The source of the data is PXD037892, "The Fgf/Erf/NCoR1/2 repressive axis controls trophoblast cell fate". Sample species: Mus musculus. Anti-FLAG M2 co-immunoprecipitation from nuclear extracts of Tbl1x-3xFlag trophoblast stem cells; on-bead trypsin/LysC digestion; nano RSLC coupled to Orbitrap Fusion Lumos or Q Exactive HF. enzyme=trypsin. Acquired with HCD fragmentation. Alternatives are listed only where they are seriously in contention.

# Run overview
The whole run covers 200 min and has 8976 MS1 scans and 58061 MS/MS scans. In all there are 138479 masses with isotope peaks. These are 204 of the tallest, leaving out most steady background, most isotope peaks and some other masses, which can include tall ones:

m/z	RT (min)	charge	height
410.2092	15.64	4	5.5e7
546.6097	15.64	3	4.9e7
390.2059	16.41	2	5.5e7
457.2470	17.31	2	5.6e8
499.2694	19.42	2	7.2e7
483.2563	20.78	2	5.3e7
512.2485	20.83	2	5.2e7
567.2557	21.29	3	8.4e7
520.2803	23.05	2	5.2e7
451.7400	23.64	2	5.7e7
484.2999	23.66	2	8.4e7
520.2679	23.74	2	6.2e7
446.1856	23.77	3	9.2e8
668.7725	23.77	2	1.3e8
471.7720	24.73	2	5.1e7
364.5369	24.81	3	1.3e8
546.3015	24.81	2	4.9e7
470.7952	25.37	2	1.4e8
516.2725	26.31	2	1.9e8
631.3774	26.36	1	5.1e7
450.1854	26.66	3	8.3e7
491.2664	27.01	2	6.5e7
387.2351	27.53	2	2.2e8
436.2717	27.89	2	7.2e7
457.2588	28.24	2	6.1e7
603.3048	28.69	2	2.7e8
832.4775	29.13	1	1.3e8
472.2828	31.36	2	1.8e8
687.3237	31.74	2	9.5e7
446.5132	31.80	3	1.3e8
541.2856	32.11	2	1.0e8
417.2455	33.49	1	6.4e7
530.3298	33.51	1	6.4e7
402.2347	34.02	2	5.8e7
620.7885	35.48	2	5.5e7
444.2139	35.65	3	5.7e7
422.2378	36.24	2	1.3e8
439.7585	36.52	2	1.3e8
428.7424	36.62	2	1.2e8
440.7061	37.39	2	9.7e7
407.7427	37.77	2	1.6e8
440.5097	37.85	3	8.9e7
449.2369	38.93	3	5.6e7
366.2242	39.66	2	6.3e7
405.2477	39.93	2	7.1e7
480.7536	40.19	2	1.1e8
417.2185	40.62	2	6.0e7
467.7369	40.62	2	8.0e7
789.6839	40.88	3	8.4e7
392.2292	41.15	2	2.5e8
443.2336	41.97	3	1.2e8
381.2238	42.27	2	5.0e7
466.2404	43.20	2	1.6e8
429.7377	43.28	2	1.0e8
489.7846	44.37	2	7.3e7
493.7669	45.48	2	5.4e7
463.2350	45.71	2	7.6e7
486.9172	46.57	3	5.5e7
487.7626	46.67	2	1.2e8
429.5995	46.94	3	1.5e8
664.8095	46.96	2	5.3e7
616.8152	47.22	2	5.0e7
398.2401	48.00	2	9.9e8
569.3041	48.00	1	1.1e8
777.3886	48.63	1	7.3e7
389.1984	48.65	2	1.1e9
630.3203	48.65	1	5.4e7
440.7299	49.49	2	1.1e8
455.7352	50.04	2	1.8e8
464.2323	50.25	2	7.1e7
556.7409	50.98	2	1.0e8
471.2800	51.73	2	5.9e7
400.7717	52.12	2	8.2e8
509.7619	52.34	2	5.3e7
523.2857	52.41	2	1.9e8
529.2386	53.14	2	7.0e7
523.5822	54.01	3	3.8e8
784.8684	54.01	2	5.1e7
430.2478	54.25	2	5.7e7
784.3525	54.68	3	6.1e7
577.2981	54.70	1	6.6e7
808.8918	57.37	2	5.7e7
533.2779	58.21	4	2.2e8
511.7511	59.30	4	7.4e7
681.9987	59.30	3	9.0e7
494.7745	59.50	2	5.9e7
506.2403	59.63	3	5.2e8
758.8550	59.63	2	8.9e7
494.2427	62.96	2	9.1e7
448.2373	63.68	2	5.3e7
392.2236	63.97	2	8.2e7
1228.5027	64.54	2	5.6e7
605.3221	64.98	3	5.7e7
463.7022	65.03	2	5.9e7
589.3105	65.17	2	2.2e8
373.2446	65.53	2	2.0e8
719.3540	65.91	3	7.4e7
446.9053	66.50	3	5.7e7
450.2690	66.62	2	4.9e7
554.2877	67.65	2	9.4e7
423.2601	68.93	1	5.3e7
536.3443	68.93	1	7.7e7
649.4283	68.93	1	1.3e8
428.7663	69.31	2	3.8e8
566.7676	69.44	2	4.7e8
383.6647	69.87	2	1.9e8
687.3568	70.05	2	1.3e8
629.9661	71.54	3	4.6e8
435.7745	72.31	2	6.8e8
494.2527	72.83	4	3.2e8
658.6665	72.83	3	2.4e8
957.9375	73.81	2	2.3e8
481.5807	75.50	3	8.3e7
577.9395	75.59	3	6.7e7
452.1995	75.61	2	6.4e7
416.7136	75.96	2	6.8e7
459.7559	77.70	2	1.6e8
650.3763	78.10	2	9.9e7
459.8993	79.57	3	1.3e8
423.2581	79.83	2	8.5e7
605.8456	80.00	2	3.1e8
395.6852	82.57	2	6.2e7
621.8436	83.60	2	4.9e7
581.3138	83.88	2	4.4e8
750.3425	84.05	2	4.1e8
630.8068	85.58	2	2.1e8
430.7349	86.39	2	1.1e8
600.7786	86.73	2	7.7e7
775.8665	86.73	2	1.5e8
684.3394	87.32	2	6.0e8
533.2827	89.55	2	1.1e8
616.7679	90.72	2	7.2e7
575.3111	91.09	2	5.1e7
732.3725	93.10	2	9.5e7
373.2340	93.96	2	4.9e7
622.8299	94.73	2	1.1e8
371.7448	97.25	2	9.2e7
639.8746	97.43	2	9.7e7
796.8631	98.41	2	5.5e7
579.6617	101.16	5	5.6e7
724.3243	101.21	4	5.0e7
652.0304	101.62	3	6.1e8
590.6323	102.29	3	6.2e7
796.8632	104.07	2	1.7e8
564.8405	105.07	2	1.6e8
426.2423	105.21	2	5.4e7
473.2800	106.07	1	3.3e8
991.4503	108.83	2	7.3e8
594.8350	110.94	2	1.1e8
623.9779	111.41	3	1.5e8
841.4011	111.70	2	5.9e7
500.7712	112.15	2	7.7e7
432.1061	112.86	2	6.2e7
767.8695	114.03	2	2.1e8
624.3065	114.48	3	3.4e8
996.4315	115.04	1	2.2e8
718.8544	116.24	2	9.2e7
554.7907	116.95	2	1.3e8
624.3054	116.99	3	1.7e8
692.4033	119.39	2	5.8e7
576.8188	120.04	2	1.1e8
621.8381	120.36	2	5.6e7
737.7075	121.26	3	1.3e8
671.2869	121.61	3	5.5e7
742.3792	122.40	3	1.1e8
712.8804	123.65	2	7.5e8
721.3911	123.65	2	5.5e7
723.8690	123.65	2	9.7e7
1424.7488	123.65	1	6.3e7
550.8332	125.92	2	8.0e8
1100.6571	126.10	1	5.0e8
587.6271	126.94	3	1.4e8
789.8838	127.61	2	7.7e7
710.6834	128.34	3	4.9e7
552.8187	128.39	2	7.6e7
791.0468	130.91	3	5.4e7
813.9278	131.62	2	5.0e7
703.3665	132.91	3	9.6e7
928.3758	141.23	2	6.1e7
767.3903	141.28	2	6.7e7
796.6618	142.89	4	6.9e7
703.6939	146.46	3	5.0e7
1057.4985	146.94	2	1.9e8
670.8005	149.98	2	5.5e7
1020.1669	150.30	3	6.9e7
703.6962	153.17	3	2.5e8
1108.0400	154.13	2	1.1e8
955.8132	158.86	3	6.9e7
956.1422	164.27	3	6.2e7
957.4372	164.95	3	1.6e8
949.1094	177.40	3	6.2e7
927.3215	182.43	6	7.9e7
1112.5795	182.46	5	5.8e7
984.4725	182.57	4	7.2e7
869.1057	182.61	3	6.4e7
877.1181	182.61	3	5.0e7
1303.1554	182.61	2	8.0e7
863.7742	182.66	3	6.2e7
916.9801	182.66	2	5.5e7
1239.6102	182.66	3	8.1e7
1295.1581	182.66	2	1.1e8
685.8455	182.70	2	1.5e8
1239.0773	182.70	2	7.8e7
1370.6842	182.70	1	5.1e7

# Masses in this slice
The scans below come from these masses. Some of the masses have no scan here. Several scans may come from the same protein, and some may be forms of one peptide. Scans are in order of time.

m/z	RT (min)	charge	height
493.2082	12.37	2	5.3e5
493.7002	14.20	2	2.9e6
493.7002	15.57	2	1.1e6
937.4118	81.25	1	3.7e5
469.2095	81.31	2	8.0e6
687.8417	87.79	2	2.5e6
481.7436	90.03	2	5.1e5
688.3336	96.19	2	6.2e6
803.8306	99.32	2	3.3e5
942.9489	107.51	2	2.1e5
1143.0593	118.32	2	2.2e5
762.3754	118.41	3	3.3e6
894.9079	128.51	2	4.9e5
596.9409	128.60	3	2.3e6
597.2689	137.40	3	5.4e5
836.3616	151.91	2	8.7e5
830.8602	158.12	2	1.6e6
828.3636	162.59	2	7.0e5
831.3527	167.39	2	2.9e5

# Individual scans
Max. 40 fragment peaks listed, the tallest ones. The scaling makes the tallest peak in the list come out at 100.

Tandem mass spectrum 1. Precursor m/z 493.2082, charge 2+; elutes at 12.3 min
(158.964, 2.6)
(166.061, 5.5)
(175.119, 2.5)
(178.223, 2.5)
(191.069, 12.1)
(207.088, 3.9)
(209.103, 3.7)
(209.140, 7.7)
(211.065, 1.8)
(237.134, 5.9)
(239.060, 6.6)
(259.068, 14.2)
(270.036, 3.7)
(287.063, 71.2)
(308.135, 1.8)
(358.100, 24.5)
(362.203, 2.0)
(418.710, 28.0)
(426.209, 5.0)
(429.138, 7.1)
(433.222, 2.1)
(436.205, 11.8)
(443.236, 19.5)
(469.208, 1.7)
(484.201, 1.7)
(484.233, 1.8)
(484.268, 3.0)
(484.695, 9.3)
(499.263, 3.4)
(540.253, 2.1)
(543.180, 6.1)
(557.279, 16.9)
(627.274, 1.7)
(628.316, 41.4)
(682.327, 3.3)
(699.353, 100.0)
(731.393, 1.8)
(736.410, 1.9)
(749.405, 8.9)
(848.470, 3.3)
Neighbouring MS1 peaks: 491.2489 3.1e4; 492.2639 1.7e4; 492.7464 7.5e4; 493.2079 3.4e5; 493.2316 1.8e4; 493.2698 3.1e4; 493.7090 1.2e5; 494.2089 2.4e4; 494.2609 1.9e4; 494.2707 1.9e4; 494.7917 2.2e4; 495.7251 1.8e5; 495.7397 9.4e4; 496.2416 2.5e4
Proposed peptide: C(mmts)HAANPNGR - 99%
From: Fibrinogen beta chain (Fgb, Q8K0E8)
Peak assignments: {"175.119": "y1", "443.236": "y4", "557.279": "y5", "628.316": "y6", "699.353": "y7", "418.710": "y8^2", "287.063": "b2", "358.100": "b3", "429.138": "b4", "543.180": "b5", "426.209": "y4-NH3", "540.253": "y5-NH3", "682.327": "y7-NH3", "259.068": "a2", "484.201": "parent-H2O^2", "484.695": "parent-NH3^2", "209.103": "internal HA"}

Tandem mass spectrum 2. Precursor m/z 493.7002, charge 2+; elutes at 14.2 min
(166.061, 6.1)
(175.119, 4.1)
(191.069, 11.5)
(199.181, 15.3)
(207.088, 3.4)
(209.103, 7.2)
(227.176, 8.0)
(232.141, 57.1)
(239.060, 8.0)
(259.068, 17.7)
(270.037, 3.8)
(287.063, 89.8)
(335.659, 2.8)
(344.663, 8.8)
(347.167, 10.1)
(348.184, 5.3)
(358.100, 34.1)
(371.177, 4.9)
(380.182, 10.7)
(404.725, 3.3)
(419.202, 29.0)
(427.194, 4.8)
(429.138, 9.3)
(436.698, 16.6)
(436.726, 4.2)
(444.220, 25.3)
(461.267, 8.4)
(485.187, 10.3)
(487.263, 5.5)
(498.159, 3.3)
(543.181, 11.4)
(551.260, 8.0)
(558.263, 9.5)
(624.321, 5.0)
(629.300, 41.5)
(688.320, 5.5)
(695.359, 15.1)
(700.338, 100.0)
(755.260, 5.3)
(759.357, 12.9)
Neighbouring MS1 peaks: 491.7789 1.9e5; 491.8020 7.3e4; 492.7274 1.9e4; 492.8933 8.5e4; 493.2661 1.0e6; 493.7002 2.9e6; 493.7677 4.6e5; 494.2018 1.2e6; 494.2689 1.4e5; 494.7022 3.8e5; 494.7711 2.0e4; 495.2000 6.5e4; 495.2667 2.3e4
Against scan 1, this peptide measures about 0.98 Da heavier. The peaks in common include scan 1's b2, b3, b4, b5 and y1. Shifted by that mass, divided by the ion's charge: that scan's y4 to 444.220, y5 to 558.263, y6 to 629.300, y7 to 700.338, y8^2 to 419.202.
Proposed peptide: C(mmts)HAANPN(deam)GR - 99%
From: Fibrinogen beta chain (Fgb, Q8K0E8)
Peak assignments: {"175.119": "y1", "232.141": "y2", "347.167": "y3", "444.220": "y4", "558.263": "y5", "629.300": "y6", "700.338": "y7", "419.202": "y8^2", "287.063": "b2", "358.100": "b3", "429.138": "b4", "543.181": "b5", "755.260": "b7", "427.194": "y4-NH3", "259.068": "a2", "485.187": "parent-NH3^2", "209.103": "internal HA"}

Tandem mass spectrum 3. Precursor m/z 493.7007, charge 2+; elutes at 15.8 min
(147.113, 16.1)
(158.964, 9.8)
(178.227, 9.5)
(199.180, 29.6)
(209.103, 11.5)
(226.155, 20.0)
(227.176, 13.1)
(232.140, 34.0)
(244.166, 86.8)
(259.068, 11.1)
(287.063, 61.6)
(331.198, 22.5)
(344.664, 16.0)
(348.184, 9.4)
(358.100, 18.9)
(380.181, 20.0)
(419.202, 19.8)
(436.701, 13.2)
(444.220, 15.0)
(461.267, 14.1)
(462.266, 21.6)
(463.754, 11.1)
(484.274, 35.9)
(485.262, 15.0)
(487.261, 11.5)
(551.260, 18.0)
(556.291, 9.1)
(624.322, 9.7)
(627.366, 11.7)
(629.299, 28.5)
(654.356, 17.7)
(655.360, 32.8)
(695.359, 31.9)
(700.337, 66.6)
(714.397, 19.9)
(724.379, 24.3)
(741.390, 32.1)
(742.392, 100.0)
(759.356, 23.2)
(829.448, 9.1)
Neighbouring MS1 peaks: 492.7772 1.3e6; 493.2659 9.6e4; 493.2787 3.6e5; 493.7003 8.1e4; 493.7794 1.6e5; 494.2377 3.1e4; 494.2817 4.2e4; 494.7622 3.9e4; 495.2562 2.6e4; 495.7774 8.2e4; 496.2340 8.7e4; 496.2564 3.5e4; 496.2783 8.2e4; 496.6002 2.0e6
Same precursor as scan 2, but 2 min later. Recurring here: scan 2's b2, b3, y2, y4, y6, y7 and y8^2.
Proposed peptide: C(mmts)HAANPN(deam)GR - 98%
From: Fibrinogen beta chain (Fgb, Q8K0E8)
Peak assignments: {"232.140": "y2", "444.220": "y4", "629.299": "y6", "700.337": "y7", "419.202": "y8^2", "287.063": "b2", "358.100": "b3", "259.068": "a2"}

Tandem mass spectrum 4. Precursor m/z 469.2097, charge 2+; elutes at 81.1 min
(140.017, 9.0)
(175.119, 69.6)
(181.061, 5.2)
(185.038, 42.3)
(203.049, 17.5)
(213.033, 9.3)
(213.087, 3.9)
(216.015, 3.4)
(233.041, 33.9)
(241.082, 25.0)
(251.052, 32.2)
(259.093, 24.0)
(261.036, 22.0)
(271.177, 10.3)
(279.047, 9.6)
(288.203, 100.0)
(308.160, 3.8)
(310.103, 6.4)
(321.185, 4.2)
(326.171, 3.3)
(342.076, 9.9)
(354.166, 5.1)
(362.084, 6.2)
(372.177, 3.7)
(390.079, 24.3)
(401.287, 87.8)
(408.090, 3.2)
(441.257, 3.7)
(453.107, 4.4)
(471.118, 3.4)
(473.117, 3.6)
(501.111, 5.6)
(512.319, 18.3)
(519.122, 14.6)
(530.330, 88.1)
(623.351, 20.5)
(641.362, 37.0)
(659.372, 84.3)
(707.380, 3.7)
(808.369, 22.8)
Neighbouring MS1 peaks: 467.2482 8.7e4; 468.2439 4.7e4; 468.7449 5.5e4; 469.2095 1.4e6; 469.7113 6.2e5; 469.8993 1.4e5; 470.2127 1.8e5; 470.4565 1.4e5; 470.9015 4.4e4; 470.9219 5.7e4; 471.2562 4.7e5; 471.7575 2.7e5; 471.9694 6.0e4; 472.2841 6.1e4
Proposed peptide: EC(mmts)EEIIR - 99%
From: Fibrinogen beta chain (Fgb, Q8K0E8)
Peak assignments: {"175.119": "y1", "288.203": "y2", "401.287": "y3", "530.330": "y4", "659.372": "y5", "808.369": "y6", "279.047": "b2", "408.090": "b3", "271.177": "y2-NH3", "512.319": "y4-H2O", "641.362": "y5-H2O", "321.185": "y5-H2O^2", "261.036": "b2-H2O", "390.079": "b3-H2O", "519.122": "b4-H2O", "251.052": "a2", "241.082": "internal EE-H2O", "259.093": "internal EE", "354.166": "internal EEI-H2O", "372.177": "internal EEI"}

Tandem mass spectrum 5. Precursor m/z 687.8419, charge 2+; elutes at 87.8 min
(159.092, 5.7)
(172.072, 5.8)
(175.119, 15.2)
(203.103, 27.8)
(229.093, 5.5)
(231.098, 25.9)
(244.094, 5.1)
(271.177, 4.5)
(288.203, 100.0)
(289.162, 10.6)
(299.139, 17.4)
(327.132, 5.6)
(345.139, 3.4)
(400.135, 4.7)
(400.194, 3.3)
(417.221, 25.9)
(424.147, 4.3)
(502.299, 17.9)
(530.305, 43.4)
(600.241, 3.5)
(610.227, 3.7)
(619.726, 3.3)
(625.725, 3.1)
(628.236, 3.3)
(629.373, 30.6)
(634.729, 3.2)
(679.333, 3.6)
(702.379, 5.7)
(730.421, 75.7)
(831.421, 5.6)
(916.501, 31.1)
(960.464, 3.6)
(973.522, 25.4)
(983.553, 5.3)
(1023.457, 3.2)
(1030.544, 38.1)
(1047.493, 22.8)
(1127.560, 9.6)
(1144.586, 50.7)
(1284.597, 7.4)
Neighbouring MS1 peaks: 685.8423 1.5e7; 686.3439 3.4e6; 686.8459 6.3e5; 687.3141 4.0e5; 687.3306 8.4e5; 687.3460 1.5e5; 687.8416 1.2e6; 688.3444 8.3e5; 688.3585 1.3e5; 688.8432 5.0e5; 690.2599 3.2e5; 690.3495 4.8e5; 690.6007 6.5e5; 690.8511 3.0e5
Proposed peptide: TENGGWTVIQNR - 99%
From: Fibrinogen beta chain (Fgb, Q8K0E8)
Peak assignments: {"175.119": "y1", "289.162": "y2", "417.221": "y3", "530.305": "y4", "629.373": "y5", "730.421": "y6", "916.501": "y7", "973.522": "y8", "1030.544": "y9", "1144.586": "y10", "231.098": "b2", "345.139": "b3", "400.194": "y3-NH3", "1127.560": "y10-NH3", "327.132": "b3-H2O", "628.236": "b6-NH3", "203.103": "a2", "679.333": "parent-NH3^2", "172.072": "internal NG", "229.093": "internal NGG", "244.094": "internal EN", "159.092": "imm. W"}

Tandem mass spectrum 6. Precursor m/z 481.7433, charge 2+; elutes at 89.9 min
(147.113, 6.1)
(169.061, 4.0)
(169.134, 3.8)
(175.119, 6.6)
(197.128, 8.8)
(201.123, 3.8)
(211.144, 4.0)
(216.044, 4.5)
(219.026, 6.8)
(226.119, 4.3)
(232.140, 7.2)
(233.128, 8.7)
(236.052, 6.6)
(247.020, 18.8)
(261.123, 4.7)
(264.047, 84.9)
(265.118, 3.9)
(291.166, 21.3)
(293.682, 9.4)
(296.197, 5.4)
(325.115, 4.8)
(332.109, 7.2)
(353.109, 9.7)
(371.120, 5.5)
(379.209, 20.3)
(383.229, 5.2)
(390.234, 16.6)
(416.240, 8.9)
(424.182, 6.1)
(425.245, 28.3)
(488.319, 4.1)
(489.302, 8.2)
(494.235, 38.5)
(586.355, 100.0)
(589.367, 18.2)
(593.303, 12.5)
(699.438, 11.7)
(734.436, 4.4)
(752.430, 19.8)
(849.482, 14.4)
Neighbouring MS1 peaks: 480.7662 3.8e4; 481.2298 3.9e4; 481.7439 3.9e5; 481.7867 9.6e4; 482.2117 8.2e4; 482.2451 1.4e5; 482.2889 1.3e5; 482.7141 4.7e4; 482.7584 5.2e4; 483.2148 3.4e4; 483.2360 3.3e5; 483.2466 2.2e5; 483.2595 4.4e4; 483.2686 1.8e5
Proposed peptide: C(mmts)NIPVVSGK - 99%
From: Fibrinogen beta chain (Fgb, Q8K0E8)
Peak assignments: {"147.113": "y1", "291.166": "y3", "390.234": "y4", "489.302": "y5", "586.355": "y6", "293.682": "y6^2", "699.438": "y7", "264.047": "b2", "247.020": "b2-NH3", "236.052": "a2", "169.134": "internal PV-CO", "197.128": "internal PV", "211.144": "internal IP", "296.197": "internal PVV", "383.229": "internal PVVS"}

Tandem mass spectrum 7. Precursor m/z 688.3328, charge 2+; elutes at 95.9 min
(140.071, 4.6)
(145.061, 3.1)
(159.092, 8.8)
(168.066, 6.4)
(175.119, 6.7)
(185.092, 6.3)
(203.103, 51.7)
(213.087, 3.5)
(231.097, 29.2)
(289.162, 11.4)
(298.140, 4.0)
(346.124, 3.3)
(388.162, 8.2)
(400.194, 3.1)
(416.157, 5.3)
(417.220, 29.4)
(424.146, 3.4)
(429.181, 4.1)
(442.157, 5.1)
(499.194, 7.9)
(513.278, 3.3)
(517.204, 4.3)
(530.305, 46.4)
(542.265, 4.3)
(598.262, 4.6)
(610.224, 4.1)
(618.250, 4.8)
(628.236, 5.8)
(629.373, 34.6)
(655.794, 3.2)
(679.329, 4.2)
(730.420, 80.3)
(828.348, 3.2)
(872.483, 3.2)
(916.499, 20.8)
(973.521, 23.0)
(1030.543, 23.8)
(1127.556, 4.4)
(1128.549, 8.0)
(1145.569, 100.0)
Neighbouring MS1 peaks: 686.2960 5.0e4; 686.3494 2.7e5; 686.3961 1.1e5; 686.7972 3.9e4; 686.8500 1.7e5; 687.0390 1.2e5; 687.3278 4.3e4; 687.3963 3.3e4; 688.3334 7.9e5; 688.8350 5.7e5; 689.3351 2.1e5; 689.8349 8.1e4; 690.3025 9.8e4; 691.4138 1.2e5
Against scan 5, this peptide measures about 0.98 Da heavier. Recurring here: scan 5's y2, y3, y4, y5, y6, y7, y8 and y9. Moved by the same mass: that scan's b3 to 346.124, y10 to 1145.569.
Proposed peptide: TEN(deam)GGWTVIQNR - 99%
From: Fibrinogen beta chain (Fgb, Q8K0E8)
Peak assignments: {"175.119": "y1", "289.162": "y2", "417.220": "y3", "530.305": "y4", "629.373": "y5", "730.420": "y6", "916.499": "y7", "973.521": "y8", "1030.543": "y9", "1145.569": "y10", "231.097": "b2", "346.124": "b3", "400.194": "y3-NH3", "513.278": "y4-NH3", "1127.556": "y10-H2O", "1128.549": "y10-NH3", "213.087": "b2-H2O", "442.157": "b5-H2O", "628.236": "b6-H2O", "828.348": "b8-H2O", "203.103": "a2", "679.329": "parent-H2O^2", "416.157": "internal N(deam)GGW", "159.092": "imm. W"}

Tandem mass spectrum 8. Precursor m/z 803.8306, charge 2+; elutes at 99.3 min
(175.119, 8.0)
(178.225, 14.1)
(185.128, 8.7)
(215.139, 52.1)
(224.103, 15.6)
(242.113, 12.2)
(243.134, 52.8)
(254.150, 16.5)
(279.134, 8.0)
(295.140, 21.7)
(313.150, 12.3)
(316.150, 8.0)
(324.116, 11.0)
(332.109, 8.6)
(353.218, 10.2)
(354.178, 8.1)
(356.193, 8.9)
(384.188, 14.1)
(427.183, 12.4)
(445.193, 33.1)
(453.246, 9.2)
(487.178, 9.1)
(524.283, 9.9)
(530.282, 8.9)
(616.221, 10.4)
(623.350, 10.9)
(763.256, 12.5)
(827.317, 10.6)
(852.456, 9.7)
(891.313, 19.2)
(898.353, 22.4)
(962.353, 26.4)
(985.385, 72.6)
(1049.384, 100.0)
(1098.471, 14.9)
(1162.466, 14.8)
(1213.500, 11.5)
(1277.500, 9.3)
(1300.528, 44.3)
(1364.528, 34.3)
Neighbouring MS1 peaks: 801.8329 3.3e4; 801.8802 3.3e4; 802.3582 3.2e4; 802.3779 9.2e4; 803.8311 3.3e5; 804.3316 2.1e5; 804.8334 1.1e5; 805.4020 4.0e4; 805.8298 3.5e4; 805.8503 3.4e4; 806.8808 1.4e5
Proposed peptide: LESDISAQM(ox)EYC(mmts)R - 99%
From: Fibrinogen beta chain (Fgb, Q8K0E8)
Peak assignments: {"175.119": "y1", "324.116": "y2", "487.178": "y3", "616.221": "y4", "763.256": "y5", "891.313": "y6", "962.353": "y7", "1049.384": "y8", "1162.466": "y9", "1277.500": "y10", "1364.528": "y11", "243.134": "b2", "445.193": "b4", "827.317": "y6-CH4SO", "898.353": "y7-CH4SO", "985.385": "y8-CH4SO", "1098.471": "y9-CH4SO", "1213.500": "y10-CH4SO", "1300.528": "y11-CH4SO", "427.183": "b4-H2O", "215.139": "a2", "316.150": "internal SDI", "332.109": "internal ESD"}

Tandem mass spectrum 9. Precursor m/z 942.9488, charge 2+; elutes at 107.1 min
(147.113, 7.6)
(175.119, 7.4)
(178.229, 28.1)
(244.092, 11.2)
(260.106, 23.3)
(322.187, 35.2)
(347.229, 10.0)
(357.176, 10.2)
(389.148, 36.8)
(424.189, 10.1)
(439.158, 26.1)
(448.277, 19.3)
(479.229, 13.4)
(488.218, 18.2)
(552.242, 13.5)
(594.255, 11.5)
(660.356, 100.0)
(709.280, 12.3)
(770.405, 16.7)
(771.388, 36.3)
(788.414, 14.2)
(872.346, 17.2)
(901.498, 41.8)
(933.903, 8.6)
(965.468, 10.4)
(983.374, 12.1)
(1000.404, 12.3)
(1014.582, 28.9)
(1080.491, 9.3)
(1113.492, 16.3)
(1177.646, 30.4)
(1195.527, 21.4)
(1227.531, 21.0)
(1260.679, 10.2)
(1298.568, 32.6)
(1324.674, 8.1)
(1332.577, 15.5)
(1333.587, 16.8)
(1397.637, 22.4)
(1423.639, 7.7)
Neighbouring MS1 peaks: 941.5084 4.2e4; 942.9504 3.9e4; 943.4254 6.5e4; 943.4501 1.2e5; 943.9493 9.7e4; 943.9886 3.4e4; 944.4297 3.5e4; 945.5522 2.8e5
Proposed peptide: GGETSEM(ox)YLIQPDTSIK - 99%
From: Fibrinogen beta chain (Fgb, Q8K0E8)
Peak assignments: {"147.113": "y1", "347.229": "y3", "448.277": "y4", "660.356": "y6", "788.414": "y7", "901.498": "y8", "1014.582": "y9", "1177.646": "y10", "1324.674": "y11", "244.092": "b3", "770.405": "y7-H2O", "771.388": "y7-NH3", "1260.679": "y11-CH4SO", "424.189": "internal M(ox)YL"}

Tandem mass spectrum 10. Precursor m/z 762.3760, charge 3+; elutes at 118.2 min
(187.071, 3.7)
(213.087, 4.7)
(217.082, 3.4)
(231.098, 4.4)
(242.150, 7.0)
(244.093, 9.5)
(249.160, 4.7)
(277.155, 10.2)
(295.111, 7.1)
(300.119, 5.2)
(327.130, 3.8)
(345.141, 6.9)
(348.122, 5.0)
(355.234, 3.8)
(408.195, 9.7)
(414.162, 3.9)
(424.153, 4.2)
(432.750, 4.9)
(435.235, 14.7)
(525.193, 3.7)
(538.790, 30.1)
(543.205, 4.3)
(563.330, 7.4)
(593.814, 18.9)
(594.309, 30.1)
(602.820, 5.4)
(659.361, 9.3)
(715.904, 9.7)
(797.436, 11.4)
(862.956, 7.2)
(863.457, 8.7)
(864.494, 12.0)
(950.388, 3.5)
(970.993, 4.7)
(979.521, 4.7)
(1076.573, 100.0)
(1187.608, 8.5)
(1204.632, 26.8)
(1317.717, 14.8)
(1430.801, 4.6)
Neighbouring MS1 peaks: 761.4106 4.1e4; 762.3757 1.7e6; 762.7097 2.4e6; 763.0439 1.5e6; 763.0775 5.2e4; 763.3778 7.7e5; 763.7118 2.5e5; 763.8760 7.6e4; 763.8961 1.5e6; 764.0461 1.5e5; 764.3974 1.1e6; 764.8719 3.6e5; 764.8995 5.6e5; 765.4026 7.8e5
Proposed peptide: GGETSEMYLIQPDTSIKPYR - 99%
From: Fibrinogen beta chain (Fgb, Q8K0E8)
Peak assignments: {"435.235": "y3", "563.330": "y4", "864.494": "y7", "432.750": "y7^2", "979.521": "y8", "1076.573": "y9", "538.790": "y9^2", "1204.632": "y10", "602.820": "y10^2", "1317.717": "y11", "659.361": "y11^2", "1430.801": "y12", "715.904": "y12^2", "797.436": "y13^2", "862.956": "y14^2", "970.993": "y16^2", "244.093": "b3", "345.141": "b4", "1187.608": "y10-NH3", "593.814": "y10-H2O^2", "594.309": "y10-NH3^2", "327.130": "b4-H2O", "414.162": "b5-H2O", "543.205": "b6-H2O", "950.388": "b9-H2O", "187.071": "internal GE", "213.087": "internal PD", "217.082": "internal SE", "231.098": "internal ET", "242.150": "internal IQ", "249.160": "internal YL-CO", "277.155": "internal YL", "295.111": "internal MY", "348.122": "internal SEM", "355.234": "internal LIQ", "408.195": "internal MYL", "424.153": "internal EMY", "863.457": "y14^2 iso1"}

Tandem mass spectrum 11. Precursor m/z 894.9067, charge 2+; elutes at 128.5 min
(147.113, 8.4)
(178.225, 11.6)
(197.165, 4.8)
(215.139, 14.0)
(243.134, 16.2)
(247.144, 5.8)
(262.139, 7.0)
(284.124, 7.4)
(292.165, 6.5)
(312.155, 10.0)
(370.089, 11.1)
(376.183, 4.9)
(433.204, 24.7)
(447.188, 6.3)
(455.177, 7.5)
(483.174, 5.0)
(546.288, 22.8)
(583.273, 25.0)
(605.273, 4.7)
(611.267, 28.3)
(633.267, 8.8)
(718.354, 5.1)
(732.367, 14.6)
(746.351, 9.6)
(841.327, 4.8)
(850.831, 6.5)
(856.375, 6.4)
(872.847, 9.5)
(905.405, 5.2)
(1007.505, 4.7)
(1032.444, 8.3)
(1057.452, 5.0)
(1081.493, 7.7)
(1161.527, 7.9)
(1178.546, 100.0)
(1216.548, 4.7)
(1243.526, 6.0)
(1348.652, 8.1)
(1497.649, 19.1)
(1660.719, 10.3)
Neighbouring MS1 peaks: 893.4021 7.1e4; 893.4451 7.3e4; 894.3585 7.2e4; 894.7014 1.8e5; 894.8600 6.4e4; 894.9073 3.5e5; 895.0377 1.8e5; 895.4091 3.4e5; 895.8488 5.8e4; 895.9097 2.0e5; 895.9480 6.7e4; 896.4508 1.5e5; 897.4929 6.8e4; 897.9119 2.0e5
Proposed peptide: KYC(mmts)GLPGEYWLGNDK - 99%
From: Fibrinogen beta chain (Fgb, Q8K0E8)
Peak assignments: {"147.113": "y1", "262.139": "y2", "376.183": "y3", "433.204": "y4", "546.288": "y5", "732.367": "y6", "1081.493": "y9", "1178.546": "y10", "1348.652": "y12", "1497.649": "y13", "1660.719": "y14", "292.165": "b2", "611.267": "b5", "1057.452": "b9", "1243.526": "b10", "1161.527": "y10-NH3", "583.273": "a5", "284.124": "internal PGE", "370.089": "internal YC(mmts)G", "447.188": "internal PGEY", "483.174": "internal YC(mmts)GL", "633.267": "internal PGEYW", "746.351": "internal PGEYWL"}

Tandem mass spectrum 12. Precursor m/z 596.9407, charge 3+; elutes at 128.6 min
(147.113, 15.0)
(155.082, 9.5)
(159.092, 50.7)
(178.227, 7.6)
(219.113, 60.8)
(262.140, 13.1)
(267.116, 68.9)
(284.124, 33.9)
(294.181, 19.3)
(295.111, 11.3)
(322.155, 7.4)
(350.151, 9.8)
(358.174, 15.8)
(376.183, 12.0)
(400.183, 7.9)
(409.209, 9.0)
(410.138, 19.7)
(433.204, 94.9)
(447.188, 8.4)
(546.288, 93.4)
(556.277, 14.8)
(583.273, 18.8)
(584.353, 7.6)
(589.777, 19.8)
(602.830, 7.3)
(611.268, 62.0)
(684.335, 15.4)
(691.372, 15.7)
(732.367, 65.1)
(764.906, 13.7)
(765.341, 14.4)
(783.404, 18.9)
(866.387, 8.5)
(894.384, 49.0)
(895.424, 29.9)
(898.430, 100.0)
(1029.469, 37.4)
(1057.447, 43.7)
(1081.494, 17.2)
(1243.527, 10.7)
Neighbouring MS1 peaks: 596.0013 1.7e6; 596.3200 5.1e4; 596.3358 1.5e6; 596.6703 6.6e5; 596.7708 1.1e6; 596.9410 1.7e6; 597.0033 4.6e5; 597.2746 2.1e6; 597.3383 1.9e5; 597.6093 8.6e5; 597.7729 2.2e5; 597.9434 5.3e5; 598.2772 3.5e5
Same neutral mass as scan 11, at another charge and at about the same time. Shared peaks include scan 11's b10, y1, y2, y3, y4, y5, y6 and y9.
Proposed peptide: KYC(mmts)GLPGEYWLGNDK - 99%
From: Fibrinogen beta chain (Fgb, Q8K0E8)
Peak assignments: {"147.113": "y1", "262.140": "y2", "376.183": "y3", "433.204": "y4", "546.288": "y5", "732.367": "y6", "895.424": "y7", "1081.494": "y9", "589.777": "y10^2", "611.268": "b5", "765.341": "b7", "894.384": "b8", "1057.447": "b9", "1243.527": "b10", "358.174": "y3-H2O", "583.273": "a5", "866.387": "a8", "155.082": "internal PG", "284.124": "internal PGE", "322.155": "internal YW-CO", "350.151": "internal YW", "400.183": "internal LGND", "447.188": "internal PGEY", "159.092": "imm. W"}

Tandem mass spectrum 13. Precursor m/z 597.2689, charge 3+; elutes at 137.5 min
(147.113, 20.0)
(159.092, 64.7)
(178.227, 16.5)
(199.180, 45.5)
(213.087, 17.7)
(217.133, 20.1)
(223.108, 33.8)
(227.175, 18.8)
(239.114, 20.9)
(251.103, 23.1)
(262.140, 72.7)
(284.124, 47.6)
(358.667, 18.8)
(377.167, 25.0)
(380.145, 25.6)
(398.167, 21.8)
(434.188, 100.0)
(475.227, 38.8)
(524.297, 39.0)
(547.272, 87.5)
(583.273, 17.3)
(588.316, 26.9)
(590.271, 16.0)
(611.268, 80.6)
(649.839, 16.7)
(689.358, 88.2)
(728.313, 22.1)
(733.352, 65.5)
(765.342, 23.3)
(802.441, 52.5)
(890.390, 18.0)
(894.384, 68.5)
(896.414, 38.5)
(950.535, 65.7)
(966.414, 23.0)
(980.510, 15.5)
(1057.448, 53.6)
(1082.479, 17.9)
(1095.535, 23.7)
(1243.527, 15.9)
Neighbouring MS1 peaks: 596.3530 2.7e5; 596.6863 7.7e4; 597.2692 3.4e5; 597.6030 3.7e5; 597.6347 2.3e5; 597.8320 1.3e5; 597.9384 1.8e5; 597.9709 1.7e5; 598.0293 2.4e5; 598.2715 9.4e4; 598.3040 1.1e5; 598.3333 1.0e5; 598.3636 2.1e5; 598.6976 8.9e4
Against scan 12, the neutral mass is about 0.98 Da heavier. Recurring here: that scan's b5, b7, b8, b9, b10, y1 and y2. Moved by the same mass: that scan's y3 to 377.167, y4 to 434.188, y5 to 547.272, y6 to 733.352, y7 to 896.414.
Proposed peptide: KYC(mmts)GLPGEYWLGN(deam)DK - 99%
From: Fibrinogen beta chain (Fgb, Q8K0E8)
Peak assignments: {"147.113": "y1", "262.140": "y2", "377.167": "y3", "434.188": "y4", "547.272": "y5", "733.352": "y6", "896.414": "y7", "1082.479": "y9", "590.271": "y10^2", "611.268": "b5", "765.342": "b7", "894.384": "b8", "1057.448": "b9", "1243.527": "b10", "358.667": "y6-NH3^2", "583.273": "a5", "284.124": "internal PGE", "159.092": "imm. W"}

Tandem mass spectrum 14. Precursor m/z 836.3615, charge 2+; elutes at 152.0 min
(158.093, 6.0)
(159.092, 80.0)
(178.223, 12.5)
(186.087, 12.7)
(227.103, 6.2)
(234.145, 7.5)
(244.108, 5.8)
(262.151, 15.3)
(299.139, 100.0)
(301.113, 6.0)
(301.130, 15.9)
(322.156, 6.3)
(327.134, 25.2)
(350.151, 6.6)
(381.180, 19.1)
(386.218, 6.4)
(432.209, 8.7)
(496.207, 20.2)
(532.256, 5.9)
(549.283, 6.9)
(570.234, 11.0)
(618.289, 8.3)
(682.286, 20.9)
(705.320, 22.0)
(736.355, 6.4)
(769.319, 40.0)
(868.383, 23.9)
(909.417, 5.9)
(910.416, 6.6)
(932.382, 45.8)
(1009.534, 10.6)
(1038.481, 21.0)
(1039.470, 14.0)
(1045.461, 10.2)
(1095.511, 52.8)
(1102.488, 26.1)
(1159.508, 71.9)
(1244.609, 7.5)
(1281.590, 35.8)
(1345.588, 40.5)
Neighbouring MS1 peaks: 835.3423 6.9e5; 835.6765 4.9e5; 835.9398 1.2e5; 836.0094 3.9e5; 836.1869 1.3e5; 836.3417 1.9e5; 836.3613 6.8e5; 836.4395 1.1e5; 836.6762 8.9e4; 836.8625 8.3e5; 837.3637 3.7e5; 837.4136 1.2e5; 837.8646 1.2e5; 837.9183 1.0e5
Proposed peptide: YYWGGLYSWDM(ox)SK - 99%
From: Fibrinogen beta chain (Fgb, Q8K0E8)
Peak assignments: {"234.145": "y2", "381.180": "y3", "496.207": "y4", "682.286": "y5", "769.319": "y6", "932.382": "y7", "1045.461": "y8", "1102.488": "y9", "1159.508": "y10", "1345.588": "y11", "327.134": "b2", "570.234": "b4", "432.209": "y4-CH4SO", "618.289": "y5-CH4SO", "705.320": "y6-CH4SO", "868.383": "y7-CH4SO", "1095.511": "y10-CH4SO", "1281.590": "y11-CH4SO", "299.139": "a2", "244.108": "internal WG", "301.130": "internal WGG", "322.156": "internal YW-CO", "350.151": "internal YW", "159.092": "imm. W"}

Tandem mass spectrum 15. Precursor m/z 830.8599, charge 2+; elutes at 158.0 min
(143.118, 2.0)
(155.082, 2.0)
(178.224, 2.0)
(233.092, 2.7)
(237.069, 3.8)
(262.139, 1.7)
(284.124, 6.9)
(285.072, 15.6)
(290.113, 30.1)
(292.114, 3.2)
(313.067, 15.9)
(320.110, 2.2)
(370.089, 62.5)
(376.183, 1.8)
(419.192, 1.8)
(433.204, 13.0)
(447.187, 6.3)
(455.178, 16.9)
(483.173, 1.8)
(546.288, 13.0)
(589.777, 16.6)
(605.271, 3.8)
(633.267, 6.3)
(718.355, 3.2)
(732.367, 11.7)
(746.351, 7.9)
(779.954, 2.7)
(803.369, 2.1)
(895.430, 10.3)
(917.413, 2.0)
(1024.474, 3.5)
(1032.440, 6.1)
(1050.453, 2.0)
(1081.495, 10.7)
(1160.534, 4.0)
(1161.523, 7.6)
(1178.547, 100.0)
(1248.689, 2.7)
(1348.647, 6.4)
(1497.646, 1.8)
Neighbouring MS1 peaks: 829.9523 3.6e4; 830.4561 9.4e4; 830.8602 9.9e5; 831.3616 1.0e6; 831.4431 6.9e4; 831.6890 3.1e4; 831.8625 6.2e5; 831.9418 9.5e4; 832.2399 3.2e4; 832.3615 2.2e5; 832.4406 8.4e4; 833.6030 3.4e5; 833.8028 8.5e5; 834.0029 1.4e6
Compared with scan 11, the neutral mass is about 128.09 Da lighter. Recurring here: scan 11's y3, y4, y5, y6, y9, y10, y12 and y13. Moved by the same mass: scan 11's b5 to 483.173 (b4 here).
Proposed peptide: YC(mmts)GLPGEYWLGNDK - 99%
From: Fibrinogen beta chain (Fgb, Q8K0E8)
Peak assignments: {"262.139": "y2", "376.183": "y3", "433.204": "y4", "546.288": "y5", "732.367": "y6", "895.430": "y7", "1024.474": "y8", "1081.495": "y9", "1178.547": "y10", "589.777": "y10^2", "1348.647": "y12", "1497.646": "y13", "313.067": "b2", "370.089": "b3", "483.173": "b4", "1160.534": "y10-H2O", "1161.523": "y10-NH3", "285.072": "a2", "455.178": "a4", "155.082": "internal PG", "284.124": "internal PGE", "320.110": "internal C(mmts)GL", "447.187": "internal PGEY", "633.267": "internal PGEYW", "746.351": "internal PGEYWL"}

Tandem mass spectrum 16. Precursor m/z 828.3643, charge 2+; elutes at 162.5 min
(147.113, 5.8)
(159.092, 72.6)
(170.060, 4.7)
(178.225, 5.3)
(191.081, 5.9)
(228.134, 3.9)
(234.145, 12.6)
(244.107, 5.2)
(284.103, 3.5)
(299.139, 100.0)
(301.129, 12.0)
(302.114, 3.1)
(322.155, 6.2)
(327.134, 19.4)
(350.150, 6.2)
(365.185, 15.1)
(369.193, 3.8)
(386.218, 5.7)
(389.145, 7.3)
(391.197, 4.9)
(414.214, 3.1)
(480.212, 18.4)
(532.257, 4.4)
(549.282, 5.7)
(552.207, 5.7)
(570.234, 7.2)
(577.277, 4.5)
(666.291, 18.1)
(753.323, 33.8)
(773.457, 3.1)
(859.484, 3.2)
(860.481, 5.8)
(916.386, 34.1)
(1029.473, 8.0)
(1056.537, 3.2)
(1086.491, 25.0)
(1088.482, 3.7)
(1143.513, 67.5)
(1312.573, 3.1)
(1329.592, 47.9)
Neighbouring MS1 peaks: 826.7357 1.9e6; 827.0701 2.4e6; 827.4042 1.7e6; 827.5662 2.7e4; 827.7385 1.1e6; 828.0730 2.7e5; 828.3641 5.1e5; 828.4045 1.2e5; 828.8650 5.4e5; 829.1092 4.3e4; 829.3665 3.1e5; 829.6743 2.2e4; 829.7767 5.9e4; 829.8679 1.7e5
Against scan 14, this peptide measures about 15.99 Da lighter. Shared peaks include that scan's b2, b4 and y2. Moved by the same mass: that scan's y3 to 365.185, y4 to 480.212, y5 to 666.291, y6 to 753.323, y7 to 916.386.
Proposed peptide: YYWGGLYSWDMSK - 99%
From: Fibrinogen beta chain (Fgb, Q8K0E8)
Peak assignments: {"147.113": "y1", "234.145": "y2", "365.185": "y3", "480.212": "y4", "666.291": "y5", "753.323": "y6", "916.386": "y7", "1029.473": "y8", "1086.491": "y9", "1143.513": "y10", "1329.592": "y11", "327.134": "b2", "570.234": "b4", "1312.573": "y11-NH3", "299.139": "a2", "228.134": "internal GGL", "244.107": "internal WG", "301.129": "internal WGG", "302.114": "internal WD", "322.155": "internal YW-CO", "350.150": "internal YW", "389.145": "internal SWD", "391.197": "internal GGLY", "414.214": "internal WGGL", "552.207": "internal YSWD", "159.092": "imm. W"}

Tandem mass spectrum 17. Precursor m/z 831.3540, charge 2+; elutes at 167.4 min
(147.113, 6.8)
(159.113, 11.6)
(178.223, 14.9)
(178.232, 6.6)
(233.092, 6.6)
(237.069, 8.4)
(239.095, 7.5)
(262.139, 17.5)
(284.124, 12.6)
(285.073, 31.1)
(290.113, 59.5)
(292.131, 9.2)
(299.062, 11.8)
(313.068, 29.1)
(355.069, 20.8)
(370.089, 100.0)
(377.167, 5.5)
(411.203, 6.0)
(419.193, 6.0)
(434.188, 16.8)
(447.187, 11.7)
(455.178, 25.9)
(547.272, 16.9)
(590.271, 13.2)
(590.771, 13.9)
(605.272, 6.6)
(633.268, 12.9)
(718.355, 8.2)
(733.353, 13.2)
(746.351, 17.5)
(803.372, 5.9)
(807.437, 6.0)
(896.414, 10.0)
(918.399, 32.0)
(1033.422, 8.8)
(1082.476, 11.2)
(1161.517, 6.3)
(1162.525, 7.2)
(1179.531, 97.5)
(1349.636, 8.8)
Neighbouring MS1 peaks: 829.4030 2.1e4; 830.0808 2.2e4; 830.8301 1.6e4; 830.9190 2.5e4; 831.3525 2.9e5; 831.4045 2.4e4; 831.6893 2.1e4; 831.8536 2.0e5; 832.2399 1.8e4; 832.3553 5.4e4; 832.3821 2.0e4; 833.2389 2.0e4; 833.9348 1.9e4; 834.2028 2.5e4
Against scan 15, the neutral mass is about 0.99 Da heavier. Recurring here: scan 15's b2, b3 and y2. Shifted by that mass: scan 15's y3 to 377.167, y4 to 434.188, y5 to 547.272, y6 to 733.353, y7 to 896.414.
Proposed peptide: YC(mmts)GLPGEYWLGN(deam)DK - 99%
From: Fibrinogen beta chain (Fgb, Q8K0E8)
Peak assignments: {"147.113": "y1", "262.139": "y2", "377.167": "y3", "434.188": "y4", "547.272": "y5", "733.353": "y6", "896.414": "y7", "1082.476": "y9", "1179.531": "y10", "590.271": "y10^2", "1349.636": "y12", "313.068": "b2", "370.089": "b3", "1161.517": "y10-H2O", "285.073": "a2", "284.124": "internal PGE", "447.187": "internal PGEY", "633.268": "internal PGEYW", "746.351": "internal PGEYWL", "590.771": "y10^2 iso1", "1162.525": "y10-H2O iso1"}

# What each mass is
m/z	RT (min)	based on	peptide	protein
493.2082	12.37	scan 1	C(mmts)HAANPNGR	Fgb
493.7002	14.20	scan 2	C(mmts)HAANPN(deam)GR	Fgb
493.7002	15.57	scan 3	C(mmts)HAANPN(deam)GR	Fgb
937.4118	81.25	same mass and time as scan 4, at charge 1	EC(mmts)EEIIR	Fgb
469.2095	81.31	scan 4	EC(mmts)EEIIR	Fgb
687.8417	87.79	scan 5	TENGGWTVIQNR	Fgb
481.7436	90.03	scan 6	C(mmts)NIPVVSGK	Fgb
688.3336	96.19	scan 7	TEN(deam)GGWTVIQNR	Fgb
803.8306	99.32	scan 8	LESDISAQM(ox)EYC(mmts)R	Fgb
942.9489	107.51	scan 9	GGETSEM(ox)YLIQPDTSIK	Fgb
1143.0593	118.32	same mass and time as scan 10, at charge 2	GGETSEMYLIQPDTSIKPYR	Fgb
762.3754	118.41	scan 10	GGETSEMYLIQPDTSIKPYR	Fgb
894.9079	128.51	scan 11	KYC(mmts)GLPGEYWLGNDK	Fgb
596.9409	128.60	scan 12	KYC(mmts)GLPGEYWLGNDK	Fgb
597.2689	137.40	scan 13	KYC(mmts)GLPGEYWLGN(deam)DK	Fgb
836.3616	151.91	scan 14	YYWGGLYSWDM(ox)SK	Fgb
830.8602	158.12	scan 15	YC(mmts)GLPGEYWLGNDK	Fgb
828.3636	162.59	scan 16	YYWGGLYSWDMSK	Fgb
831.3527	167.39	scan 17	YC(mmts)GLPGEYWLGN(deam)DK	Fgb

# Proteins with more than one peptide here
- Scans 1, 2, 3, 4, 5, 6, 7, 8, 9, 10, 11, 12, 13, 14, 15, 16 and 17: 10 peptides of Fibrinogen beta chain (Fgb, Q8K0E8). These scans cover residues 202-214, 221-236, 238-257, 264-275, 304-318 and 427-448 of its 481 residues.